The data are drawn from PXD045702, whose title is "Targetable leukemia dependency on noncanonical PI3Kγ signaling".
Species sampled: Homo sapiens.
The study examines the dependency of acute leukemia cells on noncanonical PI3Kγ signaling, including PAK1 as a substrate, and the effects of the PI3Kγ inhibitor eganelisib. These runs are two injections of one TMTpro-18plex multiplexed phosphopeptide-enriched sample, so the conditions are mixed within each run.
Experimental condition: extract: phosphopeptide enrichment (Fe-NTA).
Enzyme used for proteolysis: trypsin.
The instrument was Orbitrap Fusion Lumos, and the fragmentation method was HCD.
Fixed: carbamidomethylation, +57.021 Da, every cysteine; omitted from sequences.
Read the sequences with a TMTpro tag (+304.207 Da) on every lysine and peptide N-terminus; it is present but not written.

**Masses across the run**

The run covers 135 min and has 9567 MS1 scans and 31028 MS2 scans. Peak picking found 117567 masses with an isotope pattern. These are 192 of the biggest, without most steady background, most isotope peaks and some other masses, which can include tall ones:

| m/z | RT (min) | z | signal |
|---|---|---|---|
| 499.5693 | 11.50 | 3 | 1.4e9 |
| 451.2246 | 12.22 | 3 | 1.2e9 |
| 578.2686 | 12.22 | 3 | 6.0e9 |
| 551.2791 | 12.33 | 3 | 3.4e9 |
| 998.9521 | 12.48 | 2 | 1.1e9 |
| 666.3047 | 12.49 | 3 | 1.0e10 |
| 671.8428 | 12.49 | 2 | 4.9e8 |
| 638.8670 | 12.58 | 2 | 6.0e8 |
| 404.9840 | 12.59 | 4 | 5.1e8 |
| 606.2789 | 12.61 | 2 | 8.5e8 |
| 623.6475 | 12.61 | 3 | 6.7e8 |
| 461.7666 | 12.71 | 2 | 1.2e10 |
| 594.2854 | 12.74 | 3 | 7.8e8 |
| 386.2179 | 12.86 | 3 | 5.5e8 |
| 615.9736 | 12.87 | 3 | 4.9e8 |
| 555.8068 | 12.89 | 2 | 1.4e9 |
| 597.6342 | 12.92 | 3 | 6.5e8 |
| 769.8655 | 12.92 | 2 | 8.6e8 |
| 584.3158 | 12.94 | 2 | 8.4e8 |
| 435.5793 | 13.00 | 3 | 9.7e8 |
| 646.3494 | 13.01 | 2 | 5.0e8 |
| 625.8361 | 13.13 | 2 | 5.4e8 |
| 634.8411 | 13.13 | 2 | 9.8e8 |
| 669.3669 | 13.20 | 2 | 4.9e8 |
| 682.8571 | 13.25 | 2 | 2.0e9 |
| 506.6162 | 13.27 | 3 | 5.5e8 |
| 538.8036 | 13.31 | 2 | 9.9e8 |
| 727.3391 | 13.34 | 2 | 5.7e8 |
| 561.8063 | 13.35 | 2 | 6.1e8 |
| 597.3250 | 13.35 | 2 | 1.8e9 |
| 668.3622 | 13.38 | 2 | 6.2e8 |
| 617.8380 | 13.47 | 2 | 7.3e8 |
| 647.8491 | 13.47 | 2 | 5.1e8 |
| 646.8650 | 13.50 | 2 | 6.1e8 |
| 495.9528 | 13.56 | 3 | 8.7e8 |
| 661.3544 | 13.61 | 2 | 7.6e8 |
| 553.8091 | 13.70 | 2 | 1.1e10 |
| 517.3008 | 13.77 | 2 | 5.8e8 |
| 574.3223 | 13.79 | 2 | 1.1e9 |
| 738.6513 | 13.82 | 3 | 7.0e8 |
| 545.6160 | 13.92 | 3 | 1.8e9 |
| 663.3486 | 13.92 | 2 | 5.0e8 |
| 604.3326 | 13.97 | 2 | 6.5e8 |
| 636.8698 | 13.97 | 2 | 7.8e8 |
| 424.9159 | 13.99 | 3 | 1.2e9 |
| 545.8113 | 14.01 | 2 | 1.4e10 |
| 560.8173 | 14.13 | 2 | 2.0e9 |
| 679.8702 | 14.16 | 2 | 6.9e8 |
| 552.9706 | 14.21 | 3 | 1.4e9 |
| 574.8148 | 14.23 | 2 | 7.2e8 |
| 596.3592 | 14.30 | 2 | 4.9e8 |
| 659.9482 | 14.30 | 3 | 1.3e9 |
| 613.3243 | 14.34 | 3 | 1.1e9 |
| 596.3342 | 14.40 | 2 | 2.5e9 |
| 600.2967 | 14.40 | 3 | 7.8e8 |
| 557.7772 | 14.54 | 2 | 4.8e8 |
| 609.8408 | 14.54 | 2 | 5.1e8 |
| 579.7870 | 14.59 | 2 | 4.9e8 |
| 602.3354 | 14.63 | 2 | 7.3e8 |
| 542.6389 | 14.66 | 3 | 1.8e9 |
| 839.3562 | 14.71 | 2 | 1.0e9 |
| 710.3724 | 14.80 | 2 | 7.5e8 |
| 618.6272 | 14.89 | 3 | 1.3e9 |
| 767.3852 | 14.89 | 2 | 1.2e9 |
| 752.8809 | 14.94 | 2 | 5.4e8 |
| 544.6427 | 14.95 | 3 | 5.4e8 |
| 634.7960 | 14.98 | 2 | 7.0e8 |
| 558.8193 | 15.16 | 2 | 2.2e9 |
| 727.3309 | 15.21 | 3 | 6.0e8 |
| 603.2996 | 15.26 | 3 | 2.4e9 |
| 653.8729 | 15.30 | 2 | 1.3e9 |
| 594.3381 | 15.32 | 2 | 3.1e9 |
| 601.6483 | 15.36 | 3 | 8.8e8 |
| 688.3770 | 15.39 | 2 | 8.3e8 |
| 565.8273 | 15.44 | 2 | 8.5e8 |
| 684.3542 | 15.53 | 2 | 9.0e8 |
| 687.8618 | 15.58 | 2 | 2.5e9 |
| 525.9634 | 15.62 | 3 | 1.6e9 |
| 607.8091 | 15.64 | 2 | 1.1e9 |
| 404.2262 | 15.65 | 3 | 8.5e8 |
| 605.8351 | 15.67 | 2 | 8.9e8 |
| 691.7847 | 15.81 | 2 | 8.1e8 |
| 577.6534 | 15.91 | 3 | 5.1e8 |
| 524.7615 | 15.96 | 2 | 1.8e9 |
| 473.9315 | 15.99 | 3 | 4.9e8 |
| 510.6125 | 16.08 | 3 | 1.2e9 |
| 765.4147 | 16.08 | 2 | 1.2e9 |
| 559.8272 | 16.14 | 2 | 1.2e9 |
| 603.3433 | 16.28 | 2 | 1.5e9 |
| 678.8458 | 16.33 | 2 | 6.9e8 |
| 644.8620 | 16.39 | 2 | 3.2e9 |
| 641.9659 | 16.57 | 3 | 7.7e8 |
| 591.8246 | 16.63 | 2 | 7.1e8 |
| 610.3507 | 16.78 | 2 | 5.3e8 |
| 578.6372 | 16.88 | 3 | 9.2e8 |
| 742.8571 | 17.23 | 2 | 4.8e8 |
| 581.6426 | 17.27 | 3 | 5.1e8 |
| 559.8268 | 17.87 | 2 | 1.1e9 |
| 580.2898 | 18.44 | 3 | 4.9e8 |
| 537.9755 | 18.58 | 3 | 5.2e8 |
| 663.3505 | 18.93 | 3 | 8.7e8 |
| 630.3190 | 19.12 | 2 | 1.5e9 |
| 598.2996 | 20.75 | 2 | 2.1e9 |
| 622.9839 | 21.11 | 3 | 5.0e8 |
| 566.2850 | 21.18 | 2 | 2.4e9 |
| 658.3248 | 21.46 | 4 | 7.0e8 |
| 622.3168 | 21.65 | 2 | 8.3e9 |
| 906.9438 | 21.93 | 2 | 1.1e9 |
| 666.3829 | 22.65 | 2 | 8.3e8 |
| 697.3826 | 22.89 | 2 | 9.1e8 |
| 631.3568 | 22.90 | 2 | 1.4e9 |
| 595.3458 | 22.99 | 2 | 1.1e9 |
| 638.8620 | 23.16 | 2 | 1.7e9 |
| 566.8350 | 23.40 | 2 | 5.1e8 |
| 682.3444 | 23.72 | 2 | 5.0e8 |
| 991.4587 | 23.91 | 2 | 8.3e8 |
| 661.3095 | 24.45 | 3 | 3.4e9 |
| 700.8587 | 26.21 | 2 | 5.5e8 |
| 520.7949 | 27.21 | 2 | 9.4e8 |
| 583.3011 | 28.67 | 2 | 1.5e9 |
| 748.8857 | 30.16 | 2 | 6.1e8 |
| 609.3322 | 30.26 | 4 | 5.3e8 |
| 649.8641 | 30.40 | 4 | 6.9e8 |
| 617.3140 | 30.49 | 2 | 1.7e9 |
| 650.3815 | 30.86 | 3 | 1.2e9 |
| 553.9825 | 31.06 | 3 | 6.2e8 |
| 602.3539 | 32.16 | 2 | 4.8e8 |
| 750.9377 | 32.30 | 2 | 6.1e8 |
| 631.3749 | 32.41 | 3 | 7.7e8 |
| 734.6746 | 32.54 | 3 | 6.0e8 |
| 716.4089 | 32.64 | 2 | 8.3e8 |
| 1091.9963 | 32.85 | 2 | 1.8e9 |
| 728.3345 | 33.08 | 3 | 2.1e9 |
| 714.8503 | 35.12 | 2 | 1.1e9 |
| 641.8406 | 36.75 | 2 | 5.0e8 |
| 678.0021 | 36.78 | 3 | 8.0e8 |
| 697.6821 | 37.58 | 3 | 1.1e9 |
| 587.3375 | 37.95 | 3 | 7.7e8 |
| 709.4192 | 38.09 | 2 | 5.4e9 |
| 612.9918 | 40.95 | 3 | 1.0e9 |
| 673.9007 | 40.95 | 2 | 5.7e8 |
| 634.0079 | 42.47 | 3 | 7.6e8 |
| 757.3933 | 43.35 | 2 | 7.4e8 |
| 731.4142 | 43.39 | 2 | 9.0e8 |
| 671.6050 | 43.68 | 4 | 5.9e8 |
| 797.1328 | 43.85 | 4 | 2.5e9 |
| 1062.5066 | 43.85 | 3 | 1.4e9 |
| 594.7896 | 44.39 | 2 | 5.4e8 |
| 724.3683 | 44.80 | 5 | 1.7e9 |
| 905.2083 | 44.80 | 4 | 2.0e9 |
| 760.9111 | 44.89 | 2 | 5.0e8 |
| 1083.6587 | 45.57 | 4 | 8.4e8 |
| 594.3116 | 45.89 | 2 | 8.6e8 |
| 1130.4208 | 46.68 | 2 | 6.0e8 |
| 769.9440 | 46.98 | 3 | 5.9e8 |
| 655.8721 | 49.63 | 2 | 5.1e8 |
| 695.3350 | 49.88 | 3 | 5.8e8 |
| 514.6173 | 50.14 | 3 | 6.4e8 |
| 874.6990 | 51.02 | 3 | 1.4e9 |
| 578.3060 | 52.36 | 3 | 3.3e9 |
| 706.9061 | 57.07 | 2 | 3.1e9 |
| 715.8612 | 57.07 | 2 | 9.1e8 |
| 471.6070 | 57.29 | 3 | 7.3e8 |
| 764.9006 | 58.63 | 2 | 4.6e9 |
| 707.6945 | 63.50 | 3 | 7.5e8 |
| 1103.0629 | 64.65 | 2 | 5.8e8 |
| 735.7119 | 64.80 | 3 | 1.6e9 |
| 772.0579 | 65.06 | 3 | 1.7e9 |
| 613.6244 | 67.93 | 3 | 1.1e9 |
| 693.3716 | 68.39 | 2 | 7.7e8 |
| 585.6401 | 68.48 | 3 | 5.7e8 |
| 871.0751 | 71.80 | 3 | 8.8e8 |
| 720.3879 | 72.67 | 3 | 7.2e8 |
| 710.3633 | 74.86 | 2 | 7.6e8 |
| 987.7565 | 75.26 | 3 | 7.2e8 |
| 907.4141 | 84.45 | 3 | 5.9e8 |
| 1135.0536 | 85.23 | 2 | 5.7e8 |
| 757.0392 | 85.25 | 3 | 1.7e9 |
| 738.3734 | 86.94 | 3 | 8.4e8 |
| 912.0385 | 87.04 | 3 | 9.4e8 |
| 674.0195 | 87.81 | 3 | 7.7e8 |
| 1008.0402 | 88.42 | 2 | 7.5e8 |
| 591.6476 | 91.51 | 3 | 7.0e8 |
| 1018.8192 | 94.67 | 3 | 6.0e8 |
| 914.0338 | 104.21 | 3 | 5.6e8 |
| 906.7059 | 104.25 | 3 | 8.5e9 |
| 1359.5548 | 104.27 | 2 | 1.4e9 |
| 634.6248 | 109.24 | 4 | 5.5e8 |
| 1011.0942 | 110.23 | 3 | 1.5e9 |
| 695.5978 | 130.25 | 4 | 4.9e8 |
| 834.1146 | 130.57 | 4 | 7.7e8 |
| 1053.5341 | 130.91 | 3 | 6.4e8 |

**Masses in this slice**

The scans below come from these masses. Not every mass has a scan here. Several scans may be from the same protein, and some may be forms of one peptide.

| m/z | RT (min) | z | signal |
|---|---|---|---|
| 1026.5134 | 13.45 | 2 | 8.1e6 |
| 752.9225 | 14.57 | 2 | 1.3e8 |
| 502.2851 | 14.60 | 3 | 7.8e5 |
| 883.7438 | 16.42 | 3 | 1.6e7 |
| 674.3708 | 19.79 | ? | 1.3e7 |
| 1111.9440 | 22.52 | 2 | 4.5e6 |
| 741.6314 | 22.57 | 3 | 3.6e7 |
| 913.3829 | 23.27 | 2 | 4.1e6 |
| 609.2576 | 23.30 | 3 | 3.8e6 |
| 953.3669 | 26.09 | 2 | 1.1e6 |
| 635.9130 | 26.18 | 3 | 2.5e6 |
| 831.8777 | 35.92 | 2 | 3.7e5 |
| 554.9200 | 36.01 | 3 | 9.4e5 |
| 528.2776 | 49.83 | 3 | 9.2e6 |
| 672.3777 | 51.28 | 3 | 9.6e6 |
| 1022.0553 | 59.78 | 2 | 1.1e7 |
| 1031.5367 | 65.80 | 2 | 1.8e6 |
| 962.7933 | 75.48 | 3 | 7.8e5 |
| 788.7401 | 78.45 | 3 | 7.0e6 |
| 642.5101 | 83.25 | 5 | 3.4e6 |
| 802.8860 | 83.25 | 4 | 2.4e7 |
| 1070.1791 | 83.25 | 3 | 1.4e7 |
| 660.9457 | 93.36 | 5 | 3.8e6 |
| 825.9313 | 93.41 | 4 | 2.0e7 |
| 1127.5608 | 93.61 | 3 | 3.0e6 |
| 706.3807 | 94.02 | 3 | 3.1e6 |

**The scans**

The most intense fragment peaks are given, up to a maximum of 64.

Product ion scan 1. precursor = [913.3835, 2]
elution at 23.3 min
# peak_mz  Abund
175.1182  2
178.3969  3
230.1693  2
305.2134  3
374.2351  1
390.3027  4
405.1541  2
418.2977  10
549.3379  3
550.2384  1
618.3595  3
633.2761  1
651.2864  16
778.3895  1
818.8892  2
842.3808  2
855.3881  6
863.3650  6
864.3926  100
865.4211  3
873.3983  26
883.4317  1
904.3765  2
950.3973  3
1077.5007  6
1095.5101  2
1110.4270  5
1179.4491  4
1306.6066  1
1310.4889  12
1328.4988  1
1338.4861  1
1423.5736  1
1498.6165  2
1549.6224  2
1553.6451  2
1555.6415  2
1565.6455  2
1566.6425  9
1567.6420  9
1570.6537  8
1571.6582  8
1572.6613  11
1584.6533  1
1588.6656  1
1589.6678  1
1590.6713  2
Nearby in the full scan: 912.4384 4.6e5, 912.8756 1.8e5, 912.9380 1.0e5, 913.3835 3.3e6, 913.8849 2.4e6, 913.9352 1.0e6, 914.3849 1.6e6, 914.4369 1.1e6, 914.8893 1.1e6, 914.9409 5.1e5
Interpretation: IMS[+79.9663]CSPDTQCSR (99%)
Source protein: (E3-independent) E2 ubiquitin-conjugating enzyme (UBE2O, Q9C0C9)
What each peak is: 175.1182 [y1]; 305.2134 [tag ion]; 390.3027 [a1]; 405.1541 [y3-NH3]; 418.2977 [b1]; 549.3379 [b2]; 550.2384 [y4]; 618.3595 [b3-H3PO4]; 633.2761 [y5-H2O]; 651.2864 [y5]; 778.3895 [b4-H3PO4]; 863.3650 [y7]; 864.3926 [precursor-H3PO4++]; 865.4211 [b5-H3PO4]; 904.3765 [precursor-H2O++]; 950.3973 [y8]; 1077.5007 [b7-H3PO4]; 1110.4270 [y9]; 1179.4491 [y10-H3PO4]; 1306.6066 [b9-H3PO4]; 1310.4889 [y11-H3PO4]

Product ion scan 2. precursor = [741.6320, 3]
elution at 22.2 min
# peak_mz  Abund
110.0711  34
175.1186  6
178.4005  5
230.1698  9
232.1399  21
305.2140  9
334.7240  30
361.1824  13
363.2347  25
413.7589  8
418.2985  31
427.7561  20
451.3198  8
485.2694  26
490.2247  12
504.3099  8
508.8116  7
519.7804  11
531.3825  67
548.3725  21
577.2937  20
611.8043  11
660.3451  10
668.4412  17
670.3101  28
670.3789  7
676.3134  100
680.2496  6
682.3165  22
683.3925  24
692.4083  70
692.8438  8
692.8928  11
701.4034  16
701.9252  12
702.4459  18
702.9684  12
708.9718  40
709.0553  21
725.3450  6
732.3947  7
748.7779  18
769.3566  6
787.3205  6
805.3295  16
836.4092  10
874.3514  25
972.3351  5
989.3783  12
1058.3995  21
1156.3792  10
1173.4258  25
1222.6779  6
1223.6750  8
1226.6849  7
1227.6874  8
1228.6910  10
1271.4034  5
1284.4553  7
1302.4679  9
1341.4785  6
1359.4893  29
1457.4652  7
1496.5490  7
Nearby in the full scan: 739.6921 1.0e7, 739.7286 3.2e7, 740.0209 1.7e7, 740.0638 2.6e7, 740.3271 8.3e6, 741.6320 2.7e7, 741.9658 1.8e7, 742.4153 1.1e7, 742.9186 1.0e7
Interpretation: LIHGEDS[+79.9663]DS[+79.9663]EGEEEGR (99%)
Source protein: (E3-independent) E2 ubiquitin-conjugating enzyme (UBE2O, Q9C0C9)
What each peak is: 110.0711 [imm. H]; 175.1186 [y1]; 232.1399 [y2]; 305.2140 [tag ion]; 334.7240 [b3++]; 361.1824 [y3]; 363.2347 [b4++]; 418.2985 [b1]; 427.7561 [b5++]; 485.2694 [b6++]; 490.2247 [y4]; 519.7804 [b7-H3PO4++]; 531.3825 [b2]; 577.2937 [b8-H3PO4++]; 668.4412 [b3]; 708.9718 [precursor-H3PO4+++]; 787.3205 [y7-H2O]; 805.3295 [y7]; 874.3514 [y8-H3PO4]; 972.3351 [y8]; 989.3783 [y9-H3PO4]; 1156.3792 [y10-H3PO4]; 1271.4034 [y11-H3PO4]; 1457.4652 [y13-H3PO4]

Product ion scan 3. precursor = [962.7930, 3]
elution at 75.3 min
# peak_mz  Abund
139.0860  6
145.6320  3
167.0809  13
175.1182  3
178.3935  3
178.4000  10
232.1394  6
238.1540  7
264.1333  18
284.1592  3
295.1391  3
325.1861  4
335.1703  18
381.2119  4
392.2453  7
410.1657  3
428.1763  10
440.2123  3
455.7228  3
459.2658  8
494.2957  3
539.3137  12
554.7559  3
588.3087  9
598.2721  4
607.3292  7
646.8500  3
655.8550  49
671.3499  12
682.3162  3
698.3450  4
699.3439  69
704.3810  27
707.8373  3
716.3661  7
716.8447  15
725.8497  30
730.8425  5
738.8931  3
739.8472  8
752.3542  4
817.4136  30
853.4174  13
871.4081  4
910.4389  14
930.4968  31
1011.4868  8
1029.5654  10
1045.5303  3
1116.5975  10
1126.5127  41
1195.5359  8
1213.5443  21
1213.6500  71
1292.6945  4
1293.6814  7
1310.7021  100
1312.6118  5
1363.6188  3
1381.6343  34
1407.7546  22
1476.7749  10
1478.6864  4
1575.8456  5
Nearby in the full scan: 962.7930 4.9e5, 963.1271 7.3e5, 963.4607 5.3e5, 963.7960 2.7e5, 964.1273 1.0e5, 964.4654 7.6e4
Interpretation: SFCPGGTDSVS[+79.9663]PPPSVITQENLGR (99%)
Source protein: (E3-independent) E2 ubiquitin-conjugating enzyme (UBE2O, Q9C0C9)
What each peak is: 175.1182 [y1]; 232.1394 [y2]; 284.1592 [internal-PSV]; 381.2119 [internal-PPSV]; 392.2453 [b1]; 428.1763 [internal-PGGTD]; 459.2658 [y4]; 494.2957 [internal-PPSVI]; 539.3137 [b2]; 588.3087 [y5]; 607.3292 [y11++]; 646.8500 [y12-H2O++]; 655.8550 [y12++]; 671.3499 [a3]; 699.3439 [b3]; 704.3810 [y13++]; 716.3661 [y6]; 738.8931 [y14-H3PO4++]; 817.4136 [y7]; 853.4174 [b5]; 910.4389 [b6]; 930.4968 [y8]; 1011.4868 [b7]; 1029.5654 [y9]; 1045.5303 [y21-H3PO4++]; 1116.5975 [y10]; 1126.5127 [b8]; 1195.5359 [b9-H2O]; 1213.5443 [b9]; 1213.6500 [y11]; 1292.6945 [y12-H2O]; 1293.6814 [y12-NH3]; 1310.7021 [y12]; 1312.6118 [b10]; 1381.6343 [b11-H3PO4]; 1407.7546 [y13]; 1476.7749 [y14-H3PO4]; 1478.6864 [b12-H3PO4]; 1575.8456 [y15-H3PO4]

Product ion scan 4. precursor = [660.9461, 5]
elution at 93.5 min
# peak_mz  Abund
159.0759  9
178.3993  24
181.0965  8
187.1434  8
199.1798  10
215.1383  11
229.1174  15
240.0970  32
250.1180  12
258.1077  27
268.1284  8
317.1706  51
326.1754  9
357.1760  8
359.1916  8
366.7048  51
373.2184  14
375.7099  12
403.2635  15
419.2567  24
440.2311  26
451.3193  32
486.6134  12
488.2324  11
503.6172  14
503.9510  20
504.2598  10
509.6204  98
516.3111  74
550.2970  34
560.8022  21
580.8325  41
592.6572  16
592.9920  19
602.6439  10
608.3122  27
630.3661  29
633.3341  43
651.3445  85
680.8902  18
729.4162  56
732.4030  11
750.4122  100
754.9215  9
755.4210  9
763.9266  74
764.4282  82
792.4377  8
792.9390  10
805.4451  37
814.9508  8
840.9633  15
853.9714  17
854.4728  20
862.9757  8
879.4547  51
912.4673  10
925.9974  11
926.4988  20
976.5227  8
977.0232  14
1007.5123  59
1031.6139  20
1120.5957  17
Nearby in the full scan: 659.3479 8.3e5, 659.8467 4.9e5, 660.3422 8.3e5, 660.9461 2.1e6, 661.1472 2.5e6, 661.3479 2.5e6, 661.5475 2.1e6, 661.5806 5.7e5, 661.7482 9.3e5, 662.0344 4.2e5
Interpretation: NMTVEQLLTGSPTS[+79.9663]PTVEPEKPTR (95%)
Source protein: (E3-independent) E2 ubiquitin-conjugating enzyme (UBE2O, Q9C0C9)
What each peak is: 159.0759 [internal-TG]; 187.1434 [internal-LT-CO]; 215.1383 [internal-LT]; 229.1174 [internal-VE]; 240.0970 [internal-EQ-H2O]; 258.1077 [internal-EQ]; 357.1760 [internal-VEQ]; 359.1916 [internal-LTGS]; 373.2184 [y3]; 403.2635 [y4++]; 419.2567 [b1]; 486.6134 [y10+++]; 516.3111 [y6++]; 550.2970 [b2]; 580.8325 [y7++]; 608.3122 [y13+++]; 630.3661 [y8++]; 633.3341 [b3-H2O]; 651.3445 [b3]; 680.8902 [y9++]; 729.4162 [y10++]; 732.4030 [b4-H2O]; 750.4122 [b4]; 763.9266 [y11-H3PO4++]; 764.4282 [y11-H3PO4++ iso1]; 862.9757 [y13-H3PO4++]; 879.4547 [b5]; 1007.5123 [b6]; 1031.6139 [y6]; 1120.5957 [b7]

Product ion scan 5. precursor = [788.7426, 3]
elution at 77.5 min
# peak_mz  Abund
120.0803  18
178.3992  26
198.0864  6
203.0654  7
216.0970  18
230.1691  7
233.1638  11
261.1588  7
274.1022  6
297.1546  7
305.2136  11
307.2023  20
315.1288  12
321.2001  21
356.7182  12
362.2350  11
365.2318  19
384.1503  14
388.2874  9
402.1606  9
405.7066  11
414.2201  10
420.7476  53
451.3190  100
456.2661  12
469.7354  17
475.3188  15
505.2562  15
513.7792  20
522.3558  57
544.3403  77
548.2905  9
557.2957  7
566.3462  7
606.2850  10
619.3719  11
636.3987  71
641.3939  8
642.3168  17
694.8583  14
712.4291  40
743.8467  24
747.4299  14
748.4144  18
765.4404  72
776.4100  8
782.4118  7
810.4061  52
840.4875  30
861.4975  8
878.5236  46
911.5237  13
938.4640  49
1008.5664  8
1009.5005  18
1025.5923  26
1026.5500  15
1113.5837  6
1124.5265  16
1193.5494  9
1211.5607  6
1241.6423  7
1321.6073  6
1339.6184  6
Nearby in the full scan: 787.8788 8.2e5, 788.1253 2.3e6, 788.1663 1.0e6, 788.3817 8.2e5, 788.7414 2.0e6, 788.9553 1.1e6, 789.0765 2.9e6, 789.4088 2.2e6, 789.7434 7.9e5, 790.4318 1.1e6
Interpretation: GLS[+79.9663]PAQADSQFLENAK (99%)
Source protein: Band 4.1-like protein 2 (EPB41L2, O43491)
What each peak is: 120.0803 [imm. F]; 198.0864 [internal-SQ-H2O]; 203.0654 [internal-DS]; 216.0970 [internal-SQ]; 233.1638 [internal-FL-CO]; 261.1588 [internal-FL]; 274.1022 [internal-ADS]; 297.1546 [internal-PAQ]; 305.2136 [tag ion]; 315.1288 [internal-QAD]; 362.2350 [b1]; 402.1606 [internal-QADS]; 451.3190 [y1]; 475.3188 [b2]; 522.3558 [y2]; 544.3403 [b3-H3PO4]; 619.3719 [y3-NH3]; 636.3987 [y3]; 641.3939 [b4-H3PO4]; 642.3168 [b3]; 712.4291 [b5-H3PO4]; 747.4299 [y4-H2O]; 748.4144 [y4-NH3]; 765.4404 [y4]; 782.4118 [a5]; 810.4061 [b5]; 840.4875 [b6-H3PO4]; 861.4975 [y5-NH3]; 878.5236 [y5]; 911.5237 [b7-H3PO4]; 938.4640 [b6]; 1008.5664 [y6-NH3]; 1009.5005 [b7]; 1025.5923 [y6]; 1026.5500 [b8-H3PO4]; 1113.5837 [b9-H3PO4]; 1124.5265 [b8]; 1193.5494 [b9-H2O]; 1211.5607 [b9]; 1241.6423 [b10-H3PO4]; 1321.6073 [b10-H2O]; 1339.6184 [b10]

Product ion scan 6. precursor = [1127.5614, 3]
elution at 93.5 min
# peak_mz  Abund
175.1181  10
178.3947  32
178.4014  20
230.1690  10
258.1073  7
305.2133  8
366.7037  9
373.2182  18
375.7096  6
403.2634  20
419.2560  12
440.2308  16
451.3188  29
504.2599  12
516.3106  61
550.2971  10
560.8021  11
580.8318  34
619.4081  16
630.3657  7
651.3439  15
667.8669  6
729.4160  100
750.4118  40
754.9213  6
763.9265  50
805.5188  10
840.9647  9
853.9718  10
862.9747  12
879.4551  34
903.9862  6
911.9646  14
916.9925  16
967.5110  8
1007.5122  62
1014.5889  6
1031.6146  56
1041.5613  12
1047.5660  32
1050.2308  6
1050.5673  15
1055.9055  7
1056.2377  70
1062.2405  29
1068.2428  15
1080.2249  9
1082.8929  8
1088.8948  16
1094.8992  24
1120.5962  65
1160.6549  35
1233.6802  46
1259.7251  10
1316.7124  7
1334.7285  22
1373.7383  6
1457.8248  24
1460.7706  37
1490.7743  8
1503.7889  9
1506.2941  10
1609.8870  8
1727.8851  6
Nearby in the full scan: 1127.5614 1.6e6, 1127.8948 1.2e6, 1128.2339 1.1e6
Compared with scan 4, the neutral mass is about 79.97 Da heavier. The peaks in common include that scan's b7, y3, y4++, y6, y6++, y7++, y8++ and y10++.
Interpretation: NMTVEQLLTGS[+79.9663]PTS[+79.9663]PTVEPEKPTR (98%)
Source protein: (E3-independent) E2 ubiquitin-conjugating enzyme (UBE2O, Q9C0C9)
What each peak is: 175.1181 [y1]; 258.1073 [internal-EQ]; 305.2133 [tag ion]; 373.2182 [y3]; 403.2634 [y4++]; 419.2560 [b1]; 516.3106 [y6++]; 550.2971 [b2]; 580.8318 [y7++]; 630.3657 [y8++]; 651.3439 [b3]; 729.4160 [y10++]; 750.4118 [b4]; 763.9265 [y11-H3PO4++]; 805.5188 [y4]; 862.9747 [y13-H3PO4++]; 879.4551 [b5]; 911.9646 [y13++]; 1007.5122 [b6]; 1014.5889 [y6-NH3]; 1031.6146 [y6]; 1094.8992 [precursor-H3PO4+++]; 1120.5962 [b7]; 1160.6549 [y7]; 1233.6802 [b8]; 1259.7251 [y8]; 1316.7124 [b9-H2O]; 1334.7285 [b9]; 1373.7383 [b10-H2O]; 1457.8248 [y10]; 1460.7706 [b11-H3PO4]

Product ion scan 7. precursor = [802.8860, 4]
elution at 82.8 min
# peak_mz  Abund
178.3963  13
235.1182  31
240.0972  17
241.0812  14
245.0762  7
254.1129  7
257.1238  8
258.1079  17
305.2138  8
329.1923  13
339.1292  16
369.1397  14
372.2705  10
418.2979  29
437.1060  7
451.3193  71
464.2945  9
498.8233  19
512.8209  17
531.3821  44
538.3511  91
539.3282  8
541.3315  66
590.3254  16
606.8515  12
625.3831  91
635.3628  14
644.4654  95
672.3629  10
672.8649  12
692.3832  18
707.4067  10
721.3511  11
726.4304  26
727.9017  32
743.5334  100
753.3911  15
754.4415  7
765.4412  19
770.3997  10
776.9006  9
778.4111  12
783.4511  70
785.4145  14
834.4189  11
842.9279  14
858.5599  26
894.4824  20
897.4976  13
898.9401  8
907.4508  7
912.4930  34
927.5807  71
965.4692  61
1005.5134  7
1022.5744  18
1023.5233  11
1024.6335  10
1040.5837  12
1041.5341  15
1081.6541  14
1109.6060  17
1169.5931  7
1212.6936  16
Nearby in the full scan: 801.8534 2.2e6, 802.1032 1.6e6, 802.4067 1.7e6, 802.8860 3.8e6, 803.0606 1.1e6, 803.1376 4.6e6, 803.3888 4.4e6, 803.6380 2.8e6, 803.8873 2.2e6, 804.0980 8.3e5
Interpretation: ILLVDS[+79.9663]PGMGNADDEQQEEGTSSK (99%)
Source protein: General transcription factor 3C polypeptide 4 (GTF3C4, Q9UKN8)
What each peak is: 240.0972 [internal-EQ-H2O]; 245.0762 [internal-DE]; 257.1238 [internal-QQ]; 258.1079 [internal-EQ]; 305.2138 [tag ion]; 418.2979 [b1]; 437.1060 [internal-DS[+79.9663]PG]; 451.3193 [y1]; 531.3821 [b2]; 538.3511 [y2]; 625.3831 [y3]; 644.4654 [b3]; 726.4304 [y4]; 743.5334 [b4]; 765.4412 [y5-H2O]; 783.4511 [y5]; 858.5599 [b5]; 894.4824 [y6-H2O]; 912.4930 [y6]; 927.5807 [b6-H3PO4]; 1023.5233 [y7-H2O]; 1024.6335 [b7-H3PO4]; 1041.5341 [y7]; 1081.6541 [b8-H3PO4]; 1169.5931 [y8]; 1212.6936 [b9-H3PO4]

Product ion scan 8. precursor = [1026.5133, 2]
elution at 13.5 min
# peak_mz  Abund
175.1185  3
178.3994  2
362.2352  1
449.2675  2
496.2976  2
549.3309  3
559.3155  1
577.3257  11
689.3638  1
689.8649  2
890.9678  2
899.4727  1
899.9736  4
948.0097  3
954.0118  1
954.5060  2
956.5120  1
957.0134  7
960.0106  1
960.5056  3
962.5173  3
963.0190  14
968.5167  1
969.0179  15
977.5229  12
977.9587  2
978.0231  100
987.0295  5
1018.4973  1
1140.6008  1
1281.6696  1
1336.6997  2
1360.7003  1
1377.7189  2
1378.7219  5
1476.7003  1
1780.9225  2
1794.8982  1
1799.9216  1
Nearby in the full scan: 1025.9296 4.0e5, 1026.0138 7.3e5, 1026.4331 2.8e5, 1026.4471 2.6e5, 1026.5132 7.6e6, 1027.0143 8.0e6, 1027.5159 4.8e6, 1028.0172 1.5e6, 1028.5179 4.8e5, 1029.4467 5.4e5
Interpretation: GSQPPPAAESQSS[+79.9663]LRR (35%); alternatively GSQPPPAAESQS[+79.9663]SLRR (25%); alternatively GSQPPPAAES[+79.9663]QSSLRR (25%)
These differ only in where the modification sits.
Source protein: Band 4.1-like protein 2 (EPB41L2, O43491)
What each peak is for the leading candidate: 175.1185 [y1]; 362.2352 [b1]; 449.2675 [b2]; 549.3309 [a3]; 559.3155 [b3-H2O]; 577.3257 [b3]; 689.3638 [y13-H3PO4++]; 977.5229 [precursor-H3PO4++]; 1336.6997 [b11-H2O]; 1377.7189 [y13-H3PO4]

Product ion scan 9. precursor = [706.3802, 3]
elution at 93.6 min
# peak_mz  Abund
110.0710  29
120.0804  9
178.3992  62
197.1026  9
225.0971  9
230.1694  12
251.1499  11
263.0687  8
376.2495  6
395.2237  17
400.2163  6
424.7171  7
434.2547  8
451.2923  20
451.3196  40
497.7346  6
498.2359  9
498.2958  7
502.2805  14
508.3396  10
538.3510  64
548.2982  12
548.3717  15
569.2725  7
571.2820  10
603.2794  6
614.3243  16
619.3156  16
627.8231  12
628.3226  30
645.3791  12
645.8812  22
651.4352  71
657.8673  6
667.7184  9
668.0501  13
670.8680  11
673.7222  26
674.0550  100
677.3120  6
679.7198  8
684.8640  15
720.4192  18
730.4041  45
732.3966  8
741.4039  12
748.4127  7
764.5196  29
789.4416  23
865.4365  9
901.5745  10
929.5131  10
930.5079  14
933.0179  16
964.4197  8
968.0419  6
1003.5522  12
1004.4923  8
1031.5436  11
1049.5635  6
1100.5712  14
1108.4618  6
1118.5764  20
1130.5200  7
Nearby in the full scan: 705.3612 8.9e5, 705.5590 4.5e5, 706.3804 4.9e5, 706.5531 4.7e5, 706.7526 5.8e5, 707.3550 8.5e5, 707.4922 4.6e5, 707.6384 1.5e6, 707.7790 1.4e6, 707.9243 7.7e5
Interpretation: ENLS[+79.9663]PGFSHLLSK (98%)
Source protein: M-phase phosphoprotein 9 (MPHOSPH9, Q99550)
What each peak is: 110.0710 [imm. H]; 120.0804 [imm. F]; 197.1026 [internal-SH-CO]; 225.0971 [internal-SH]; 251.1499 [internal-HL]; 434.2547 [b1]; 451.2923 [y5++]; 451.3196 [y1]; 538.3510 [y2]; 548.2982 [b2]; 628.3226 [b9-H3PO4++]; 645.3791 [y9++]; 651.4352 [y3]; 673.7222 [precursor-H3PO4+++]; 677.3120 [b9++]; 684.8640 [b10-H3PO4++]; 730.4041 [b4-H3PO4]; 741.4039 [b11-H3PO4++]; 764.5196 [y4]; 901.5745 [y5]; 1031.5436 [b7-H3PO4]; 1118.5764 [b8-H3PO4]

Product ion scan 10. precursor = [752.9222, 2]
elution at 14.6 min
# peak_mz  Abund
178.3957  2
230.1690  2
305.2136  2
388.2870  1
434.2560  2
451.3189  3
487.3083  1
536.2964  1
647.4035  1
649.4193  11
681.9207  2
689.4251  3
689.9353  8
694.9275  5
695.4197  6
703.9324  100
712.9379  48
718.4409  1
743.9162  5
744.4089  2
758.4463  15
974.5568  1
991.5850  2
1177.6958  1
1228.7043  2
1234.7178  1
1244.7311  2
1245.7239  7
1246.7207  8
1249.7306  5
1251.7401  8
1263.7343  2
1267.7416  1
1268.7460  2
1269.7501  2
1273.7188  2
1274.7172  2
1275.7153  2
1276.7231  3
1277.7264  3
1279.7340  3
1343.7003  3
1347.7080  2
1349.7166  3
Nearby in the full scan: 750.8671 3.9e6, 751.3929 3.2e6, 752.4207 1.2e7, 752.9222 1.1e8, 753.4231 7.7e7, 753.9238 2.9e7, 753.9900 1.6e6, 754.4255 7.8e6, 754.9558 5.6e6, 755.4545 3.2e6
Interpretation: EVRS[+79.9663]PTK (99%)
Source protein: Band 4.1-like protein 2 (EPB41L2, O43491)
What each peak is: 305.2136 [tag ion]; 434.2560 [b1]; 451.3189 [y1]; 487.3083 [y6-H3PO4++]; 536.2964 [y6++]; 649.4193 [y3]; 689.4251 [b3]; 703.9324 [precursor-H3PO4++]; 718.4409 [y4-H3PO4]; 743.9162 [precursor-H2O++]; 744.4089 [precursor-NH3++]; 758.4463 [b4-H3PO4]

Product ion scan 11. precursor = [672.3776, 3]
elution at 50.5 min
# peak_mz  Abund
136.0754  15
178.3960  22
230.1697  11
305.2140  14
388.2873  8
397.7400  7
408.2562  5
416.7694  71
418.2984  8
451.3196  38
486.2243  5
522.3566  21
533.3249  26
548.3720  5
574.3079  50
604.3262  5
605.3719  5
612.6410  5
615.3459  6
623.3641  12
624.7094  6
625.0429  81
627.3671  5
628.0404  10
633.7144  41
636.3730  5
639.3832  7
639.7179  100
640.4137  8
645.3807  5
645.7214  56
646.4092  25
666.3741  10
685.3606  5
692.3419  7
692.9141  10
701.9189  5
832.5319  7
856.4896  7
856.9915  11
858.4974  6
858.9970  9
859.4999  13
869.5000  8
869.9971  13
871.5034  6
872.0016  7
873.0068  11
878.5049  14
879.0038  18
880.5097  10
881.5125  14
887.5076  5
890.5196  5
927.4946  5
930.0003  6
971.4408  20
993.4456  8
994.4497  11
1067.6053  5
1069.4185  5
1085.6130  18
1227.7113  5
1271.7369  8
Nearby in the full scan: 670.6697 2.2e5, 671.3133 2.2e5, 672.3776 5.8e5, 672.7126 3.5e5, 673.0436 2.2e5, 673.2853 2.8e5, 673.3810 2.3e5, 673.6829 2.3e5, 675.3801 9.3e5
Interpretation: LDIPTGTT[+79.9663]PQRK (55%); alternatively LDIPT[+79.9663]GTTPQRK (15%); alternatively LDIPTGT[+79.9663]TPQRK (15%)
These differ only in where the modification sits.
Source protein: Kinesin-like protein KIF11 (KIF11, P52732)
What each peak is for the leading candidate: 305.2140 [tag ion]; 408.2562 [y4-NH3++]; 416.7694 [y4++]; 418.2984 [b1]; 451.3196 [y1]; 533.3249 [b2]; 636.3730 [y9-H3PO4++]; 639.7179 [precursor-H3PO4+++]; 646.4092 [b3]; 666.3741 [precursor-H2O+++]; 685.3606 [y9++]; 692.9141 [y10-H3PO4++]; 832.5319 [y4]; 1085.6130 [b8-H3PO4]; 1271.7369 [y9-H3PO4]

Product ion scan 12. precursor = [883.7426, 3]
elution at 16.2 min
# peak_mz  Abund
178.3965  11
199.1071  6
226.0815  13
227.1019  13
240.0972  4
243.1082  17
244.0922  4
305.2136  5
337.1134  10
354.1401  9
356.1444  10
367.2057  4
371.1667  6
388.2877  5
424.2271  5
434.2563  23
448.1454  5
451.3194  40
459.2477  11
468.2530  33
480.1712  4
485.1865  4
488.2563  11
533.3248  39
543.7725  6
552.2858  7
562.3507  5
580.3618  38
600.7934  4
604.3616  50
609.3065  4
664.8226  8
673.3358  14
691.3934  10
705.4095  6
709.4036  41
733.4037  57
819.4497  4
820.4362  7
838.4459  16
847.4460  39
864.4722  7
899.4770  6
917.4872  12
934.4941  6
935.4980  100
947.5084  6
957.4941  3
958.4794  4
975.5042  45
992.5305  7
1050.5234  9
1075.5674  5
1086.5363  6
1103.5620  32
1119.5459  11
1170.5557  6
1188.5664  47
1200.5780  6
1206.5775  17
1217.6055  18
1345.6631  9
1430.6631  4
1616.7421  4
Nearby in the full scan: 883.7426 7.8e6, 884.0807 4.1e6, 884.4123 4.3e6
Interpretation: EVAENQQNQSS[+79.9663]DPEEEK (85%); alternatively EVAENQQNQS[+79.9663]SDPEEEK (15%)
These differ only in where the modification sits.
Source protein: Band 4.1-like protein 2 (EPB41L2, O43491)
What each peak is for the leading candidate: 199.1071 [internal-PE-CO]; 226.0815 [internal-EN-H2O]; 227.1019 [internal-PE]; 243.1082 [internal-NQ]; 244.0922 [internal-EN]; 305.2136 [tag ion]; 356.1444 [internal-PEE]; 371.1667 [internal-NQQ]; 434.2563 [b1]; 451.3194 [y1]; 459.2477 [y5-H2O++]; 468.2530 [y5++]; 485.1865 [internal-PEEE]; 533.3248 [b2]; 562.3507 [y2-H2O]; 580.3618 [y2]; 604.3616 [b3]; 691.3934 [y3-H2O]; 705.4095 [a4]; 709.4036 [y3]; 733.4037 [b4]; 819.4497 [a5]; 820.4362 [y4-H2O]; 838.4459 [y4]; 847.4460 [b5]; 917.4872 [y5-H2O]; 935.4980 [y5]; 947.5084 [a6]; 957.4941 [b6-H2O]; 958.4794 [b6-NH3]; 975.5042 [b6]; 1050.5234 [y6]; 1075.5674 [a7]; 1086.5363 [b7-NH3]; 1103.5620 [b7]; 1119.5459 [y7-H3PO4]; 1200.5780 [b8-NH3]; 1206.5775 [y8-H3PO4]; 1217.6055 [b8]; 1345.6631 [b9]; 1616.7421 [b12-H3PO4]

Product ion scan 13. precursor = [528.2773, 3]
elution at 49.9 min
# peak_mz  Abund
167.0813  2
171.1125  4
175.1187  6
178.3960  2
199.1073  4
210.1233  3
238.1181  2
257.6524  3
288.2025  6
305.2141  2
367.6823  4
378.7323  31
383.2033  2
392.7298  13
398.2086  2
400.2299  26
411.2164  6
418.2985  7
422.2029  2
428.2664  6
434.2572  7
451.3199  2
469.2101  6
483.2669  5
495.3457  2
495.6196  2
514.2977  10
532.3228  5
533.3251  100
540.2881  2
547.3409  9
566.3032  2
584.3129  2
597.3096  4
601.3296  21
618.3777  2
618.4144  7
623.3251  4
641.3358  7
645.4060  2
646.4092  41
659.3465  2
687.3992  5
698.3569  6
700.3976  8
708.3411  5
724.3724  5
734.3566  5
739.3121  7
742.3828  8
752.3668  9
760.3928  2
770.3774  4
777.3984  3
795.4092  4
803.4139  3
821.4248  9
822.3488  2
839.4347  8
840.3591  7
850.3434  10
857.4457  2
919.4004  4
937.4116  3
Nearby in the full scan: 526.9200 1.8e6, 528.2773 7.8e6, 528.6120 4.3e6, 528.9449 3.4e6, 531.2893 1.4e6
Interpretation: LDIPTGTT[+79.9663]PQR (95%)
Source protein: Kinesin-like protein KIF11 (KIF11, P52732)
What each peak is: 171.1125 [internal-PT-CO]; 175.1187 [y1]; 199.1073 [internal-PT]; 305.2141 [tag ion]; 383.2033 [y3-NH3]; 400.2299 [y3]; 418.2985 [b1]; 469.2101 [y8++]; 483.2669 [y4-H3PO4]; 495.6196 [precursor-H3PO4+++]; 533.3251 [b2]; 584.3129 [y5-H3PO4]; 618.4144 [a3]; 641.3358 [y6-H3PO4]; 646.4092 [b3]; 739.3121 [y6]; 742.3828 [y7-H3PO4]; 822.3488 [y7-H2O]; 839.4347 [y8-H3PO4]; 840.3591 [y7]; 919.4004 [y8-H2O]; 937.4116 [y8]

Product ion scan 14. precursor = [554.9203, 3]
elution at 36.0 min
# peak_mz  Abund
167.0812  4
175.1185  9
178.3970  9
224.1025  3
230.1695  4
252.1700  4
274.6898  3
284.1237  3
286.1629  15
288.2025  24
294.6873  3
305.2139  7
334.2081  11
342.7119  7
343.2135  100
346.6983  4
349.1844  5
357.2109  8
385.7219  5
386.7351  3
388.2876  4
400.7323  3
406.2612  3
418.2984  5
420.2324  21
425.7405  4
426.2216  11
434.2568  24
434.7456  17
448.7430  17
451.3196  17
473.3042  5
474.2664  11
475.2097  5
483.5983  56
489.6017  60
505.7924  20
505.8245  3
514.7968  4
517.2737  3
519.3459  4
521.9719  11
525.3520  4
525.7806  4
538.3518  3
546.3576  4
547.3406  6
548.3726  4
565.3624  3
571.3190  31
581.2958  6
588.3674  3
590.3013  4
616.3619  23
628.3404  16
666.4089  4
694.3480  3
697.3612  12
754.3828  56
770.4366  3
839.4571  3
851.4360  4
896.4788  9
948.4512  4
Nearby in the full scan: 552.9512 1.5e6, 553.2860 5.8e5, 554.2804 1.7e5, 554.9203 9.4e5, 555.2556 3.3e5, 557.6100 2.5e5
Interpretation: EIS[+79.9663]PGS[+79.9663]GPGEIR (99%)
Source protein: Band 4.1-like protein 2 (EPB41L2, O43491)
What each peak is: 175.1185 [y1]; 284.1237 [internal-PGE]; 286.1629 [y5++]; 288.2025 [y2]; 305.2139 [tag ion]; 349.1844 [y7-H3PO4++]; 406.2612 [a1]; 426.2216 [y9-H3PO4++]; 434.2568 [b1]; 474.2664 [y4]; 475.2097 [y9++]; 519.3459 [a2]; 547.3406 [b2]; 571.3190 [y5]; 616.3619 [b3-H3PO4]; 628.3404 [y6]; 697.3612 [y7-H3PO4]; 754.3828 [y8-H3PO4]; 770.4366 [b5-H3PO4]; 851.4360 [y9-H3PO4]

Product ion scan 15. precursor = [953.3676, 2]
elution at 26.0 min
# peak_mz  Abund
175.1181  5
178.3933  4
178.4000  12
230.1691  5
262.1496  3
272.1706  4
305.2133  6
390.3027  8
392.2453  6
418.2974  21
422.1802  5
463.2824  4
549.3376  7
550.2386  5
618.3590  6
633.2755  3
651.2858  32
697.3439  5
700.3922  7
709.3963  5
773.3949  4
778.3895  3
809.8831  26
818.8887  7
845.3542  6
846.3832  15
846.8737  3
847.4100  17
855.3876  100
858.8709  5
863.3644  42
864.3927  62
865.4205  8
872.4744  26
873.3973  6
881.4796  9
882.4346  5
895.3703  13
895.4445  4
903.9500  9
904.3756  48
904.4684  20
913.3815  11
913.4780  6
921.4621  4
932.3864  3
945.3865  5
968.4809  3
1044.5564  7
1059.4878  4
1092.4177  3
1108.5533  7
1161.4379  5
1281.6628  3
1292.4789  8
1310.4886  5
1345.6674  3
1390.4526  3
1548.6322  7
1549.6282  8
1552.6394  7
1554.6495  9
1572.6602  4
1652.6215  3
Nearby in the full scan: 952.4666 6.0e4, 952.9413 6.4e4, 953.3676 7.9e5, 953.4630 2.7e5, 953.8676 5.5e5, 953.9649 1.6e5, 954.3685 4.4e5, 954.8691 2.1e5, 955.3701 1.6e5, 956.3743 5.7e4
Relative to scan 1, this peptide measures about 79.97 Da heavier. Recurring here: scan 1's b1, b2, y1, y4, y5 and y7.
Interpretation: IMS[+79.9663]CS[+79.9663]PDTQCSR (99%)
Source protein: (E3-independent) E2 ubiquitin-conjugating enzyme (UBE2O, Q9C0C9)
What each peak is: 175.1181 [y1]; 262.1496 [y2]; 305.2133 [tag ion]; 390.3027 [a1]; 418.2974 [b1]; 422.1802 [y3]; 549.3376 [b2]; 550.2386 [y4]; 618.3590 [b3-H3PO4]; 633.2755 [y5-H2O]; 651.2858 [y5]; 778.3895 [b4-H3PO4]; 845.3542 [y7-H2O]; 863.3644 [y7]; 904.3756 [precursor-H3PO4++]; 932.3864 [y8-H3PO4]; 945.3865 [b5-H3PO4]; 1092.4177 [y9-H3PO4]; 1390.4526 [y11-H3PO4]

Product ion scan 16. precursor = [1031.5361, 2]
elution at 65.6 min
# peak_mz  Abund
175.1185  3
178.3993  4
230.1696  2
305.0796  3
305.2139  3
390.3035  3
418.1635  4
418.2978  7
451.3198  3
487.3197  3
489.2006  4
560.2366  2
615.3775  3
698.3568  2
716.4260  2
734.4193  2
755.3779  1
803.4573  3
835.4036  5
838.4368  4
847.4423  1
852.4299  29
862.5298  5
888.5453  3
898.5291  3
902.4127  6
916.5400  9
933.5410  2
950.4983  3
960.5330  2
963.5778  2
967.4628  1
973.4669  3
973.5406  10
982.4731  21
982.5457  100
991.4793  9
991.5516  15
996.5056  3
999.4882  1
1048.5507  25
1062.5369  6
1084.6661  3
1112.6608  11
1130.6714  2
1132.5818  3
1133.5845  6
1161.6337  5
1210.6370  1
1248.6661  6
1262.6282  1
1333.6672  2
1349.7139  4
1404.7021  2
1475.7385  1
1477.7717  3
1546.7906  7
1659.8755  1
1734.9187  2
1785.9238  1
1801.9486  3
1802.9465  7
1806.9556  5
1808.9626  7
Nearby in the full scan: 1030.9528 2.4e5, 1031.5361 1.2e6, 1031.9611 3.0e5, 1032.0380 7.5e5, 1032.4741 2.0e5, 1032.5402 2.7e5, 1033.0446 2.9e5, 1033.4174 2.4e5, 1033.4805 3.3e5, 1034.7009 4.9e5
Interpretation: IS[+79.9663]QTSLPVPGPGSGPQR (99%)
Source protein: Isoform 2 of Ribosomal protein S6 kinase alpha-1 (RPS6KA1, Q15418-2)
What each peak is: 175.1185 [y1]; 305.2139 [tag ion]; 390.3035 [a1]; 418.2978 [b1]; 487.3197 [b2-H3PO4]; 615.3775 [b3-H3PO4]; 698.3568 [y7]; 716.4260 [b4-H3PO4]; 755.3779 [y8]; 803.4573 [b5-H3PO4]; 835.4036 [y9-NH3]; 852.4299 [y9]; 916.5400 [b6-H3PO4]; 982.5457 [precursor-H3PO4++]; 996.5056 [b6-H2O]; 1048.5507 [y11]; 1112.6608 [b8-H3PO4]; 1161.6337 [y12]; 1210.6370 [b8]; 1248.6661 [y13]; 1349.7139 [y14]; 1477.7717 [y15]; 1546.7906 [y16-H3PO4]

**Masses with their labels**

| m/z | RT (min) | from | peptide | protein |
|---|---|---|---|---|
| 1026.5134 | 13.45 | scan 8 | GSQPPPAAESQSS[+79.9663]LRR (site uncertain) | EPB41L2 |
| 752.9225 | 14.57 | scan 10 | EVRS[+79.9663]PTK | EPB41L2 |
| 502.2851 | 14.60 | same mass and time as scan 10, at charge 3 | EVRS[+79.9663]PTK | EPB41L2 |
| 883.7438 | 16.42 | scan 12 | EVAENQQNQSS[+79.9663]DPEEEK (site uncertain) | EPB41L2 |
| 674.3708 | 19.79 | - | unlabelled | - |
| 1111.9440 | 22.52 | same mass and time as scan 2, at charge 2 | LIHGEDS[+79.9663]DS[+79.9663]EGEEEGR | UBE2O |
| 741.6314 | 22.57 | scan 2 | LIHGEDS[+79.9663]DS[+79.9663]EGEEEGR | UBE2O |
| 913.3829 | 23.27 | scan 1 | IMS[+79.9663]CSPDTQCSR | UBE2O |
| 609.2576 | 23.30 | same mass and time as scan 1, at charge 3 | IMS[+79.9663]CSPDTQCSR | UBE2O |
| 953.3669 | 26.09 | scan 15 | IMS[+79.9663]CS[+79.9663]PDTQCSR | UBE2O |
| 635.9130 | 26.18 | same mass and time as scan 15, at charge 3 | IMS[+79.9663]CS[+79.9663]PDTQCSR | UBE2O |
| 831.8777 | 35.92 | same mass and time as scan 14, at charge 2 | EIS[+79.9663]PGS[+79.9663]GPGEIR | EPB41L2 |
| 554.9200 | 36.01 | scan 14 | EIS[+79.9663]PGS[+79.9663]GPGEIR | EPB41L2 |
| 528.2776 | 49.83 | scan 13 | LDIPTGTT[+79.9663]PQR | KIF11 |
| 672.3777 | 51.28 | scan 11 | LDIPTGTT[+79.9663]PQRK (site uncertain) | KIF11 |
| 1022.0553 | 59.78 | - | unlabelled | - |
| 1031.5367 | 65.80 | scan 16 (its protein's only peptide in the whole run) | IS[+79.9663]QTSLPVPGPGSGPQR | RPS6KA1 (rests on one peptide) |
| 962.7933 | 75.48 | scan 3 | SFCPGGTDSVS[+79.9663]PPPSVITQENLGR | UBE2O |
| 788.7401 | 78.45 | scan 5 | GLS[+79.9663]PAQADSQFLENAK | EPB41L2 |
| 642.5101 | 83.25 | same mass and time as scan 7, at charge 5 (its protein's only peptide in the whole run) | ILLVDS[+79.9663]PGMGNADDEQQEEGTSSK | GTF3C4 (rests on one peptide) |
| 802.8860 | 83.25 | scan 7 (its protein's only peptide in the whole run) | ILLVDS[+79.9663]PGMGNADDEQQEEGTSSK | GTF3C4 (rests on one peptide) |
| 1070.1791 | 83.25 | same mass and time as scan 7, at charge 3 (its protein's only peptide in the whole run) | ILLVDS[+79.9663]PGMGNADDEQQEEGTSSK | GTF3C4 (rests on one peptide) |
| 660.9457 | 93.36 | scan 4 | NMTVEQLLTGSPTS[+79.9663]PTVEPEKPTR | UBE2O |
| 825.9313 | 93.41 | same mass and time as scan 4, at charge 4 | NMTVEQLLTGSPTS[+79.9663]PTVEPEKPTR | UBE2O |
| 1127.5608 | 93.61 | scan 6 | NMTVEQLLTGS[+79.9663]PTS[+79.9663]PTVEPEKPTR | UBE2O |
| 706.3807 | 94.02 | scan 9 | ENLS[+79.9663]PGFSHLLSK | MPHOSPH9 |

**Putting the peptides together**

- Scans 1, 2, 3, 4, 6 and 15: 4 peptides of (E3-independent) E2 ubiquitin-conjugating enzyme (UBE2O, Q9C0C9). These scans cover residues 81-96, 312-335, 397-408 and 826-849 of its 1292 residues.
- Scans 5, 8, 10, 12 and 14: 5 peptides of Band 4.1-like protein 2 (EPB41L2, O43491). These scans cover residues 29-61, 384-399, 595-601 and 713-724 of its 1005 residues.
- Scans 11 and 13: 2 peptides of Kinesin-like protein KIF11 (KIF11, P52732). These scans cover residues 919-930 of its 1056 residues.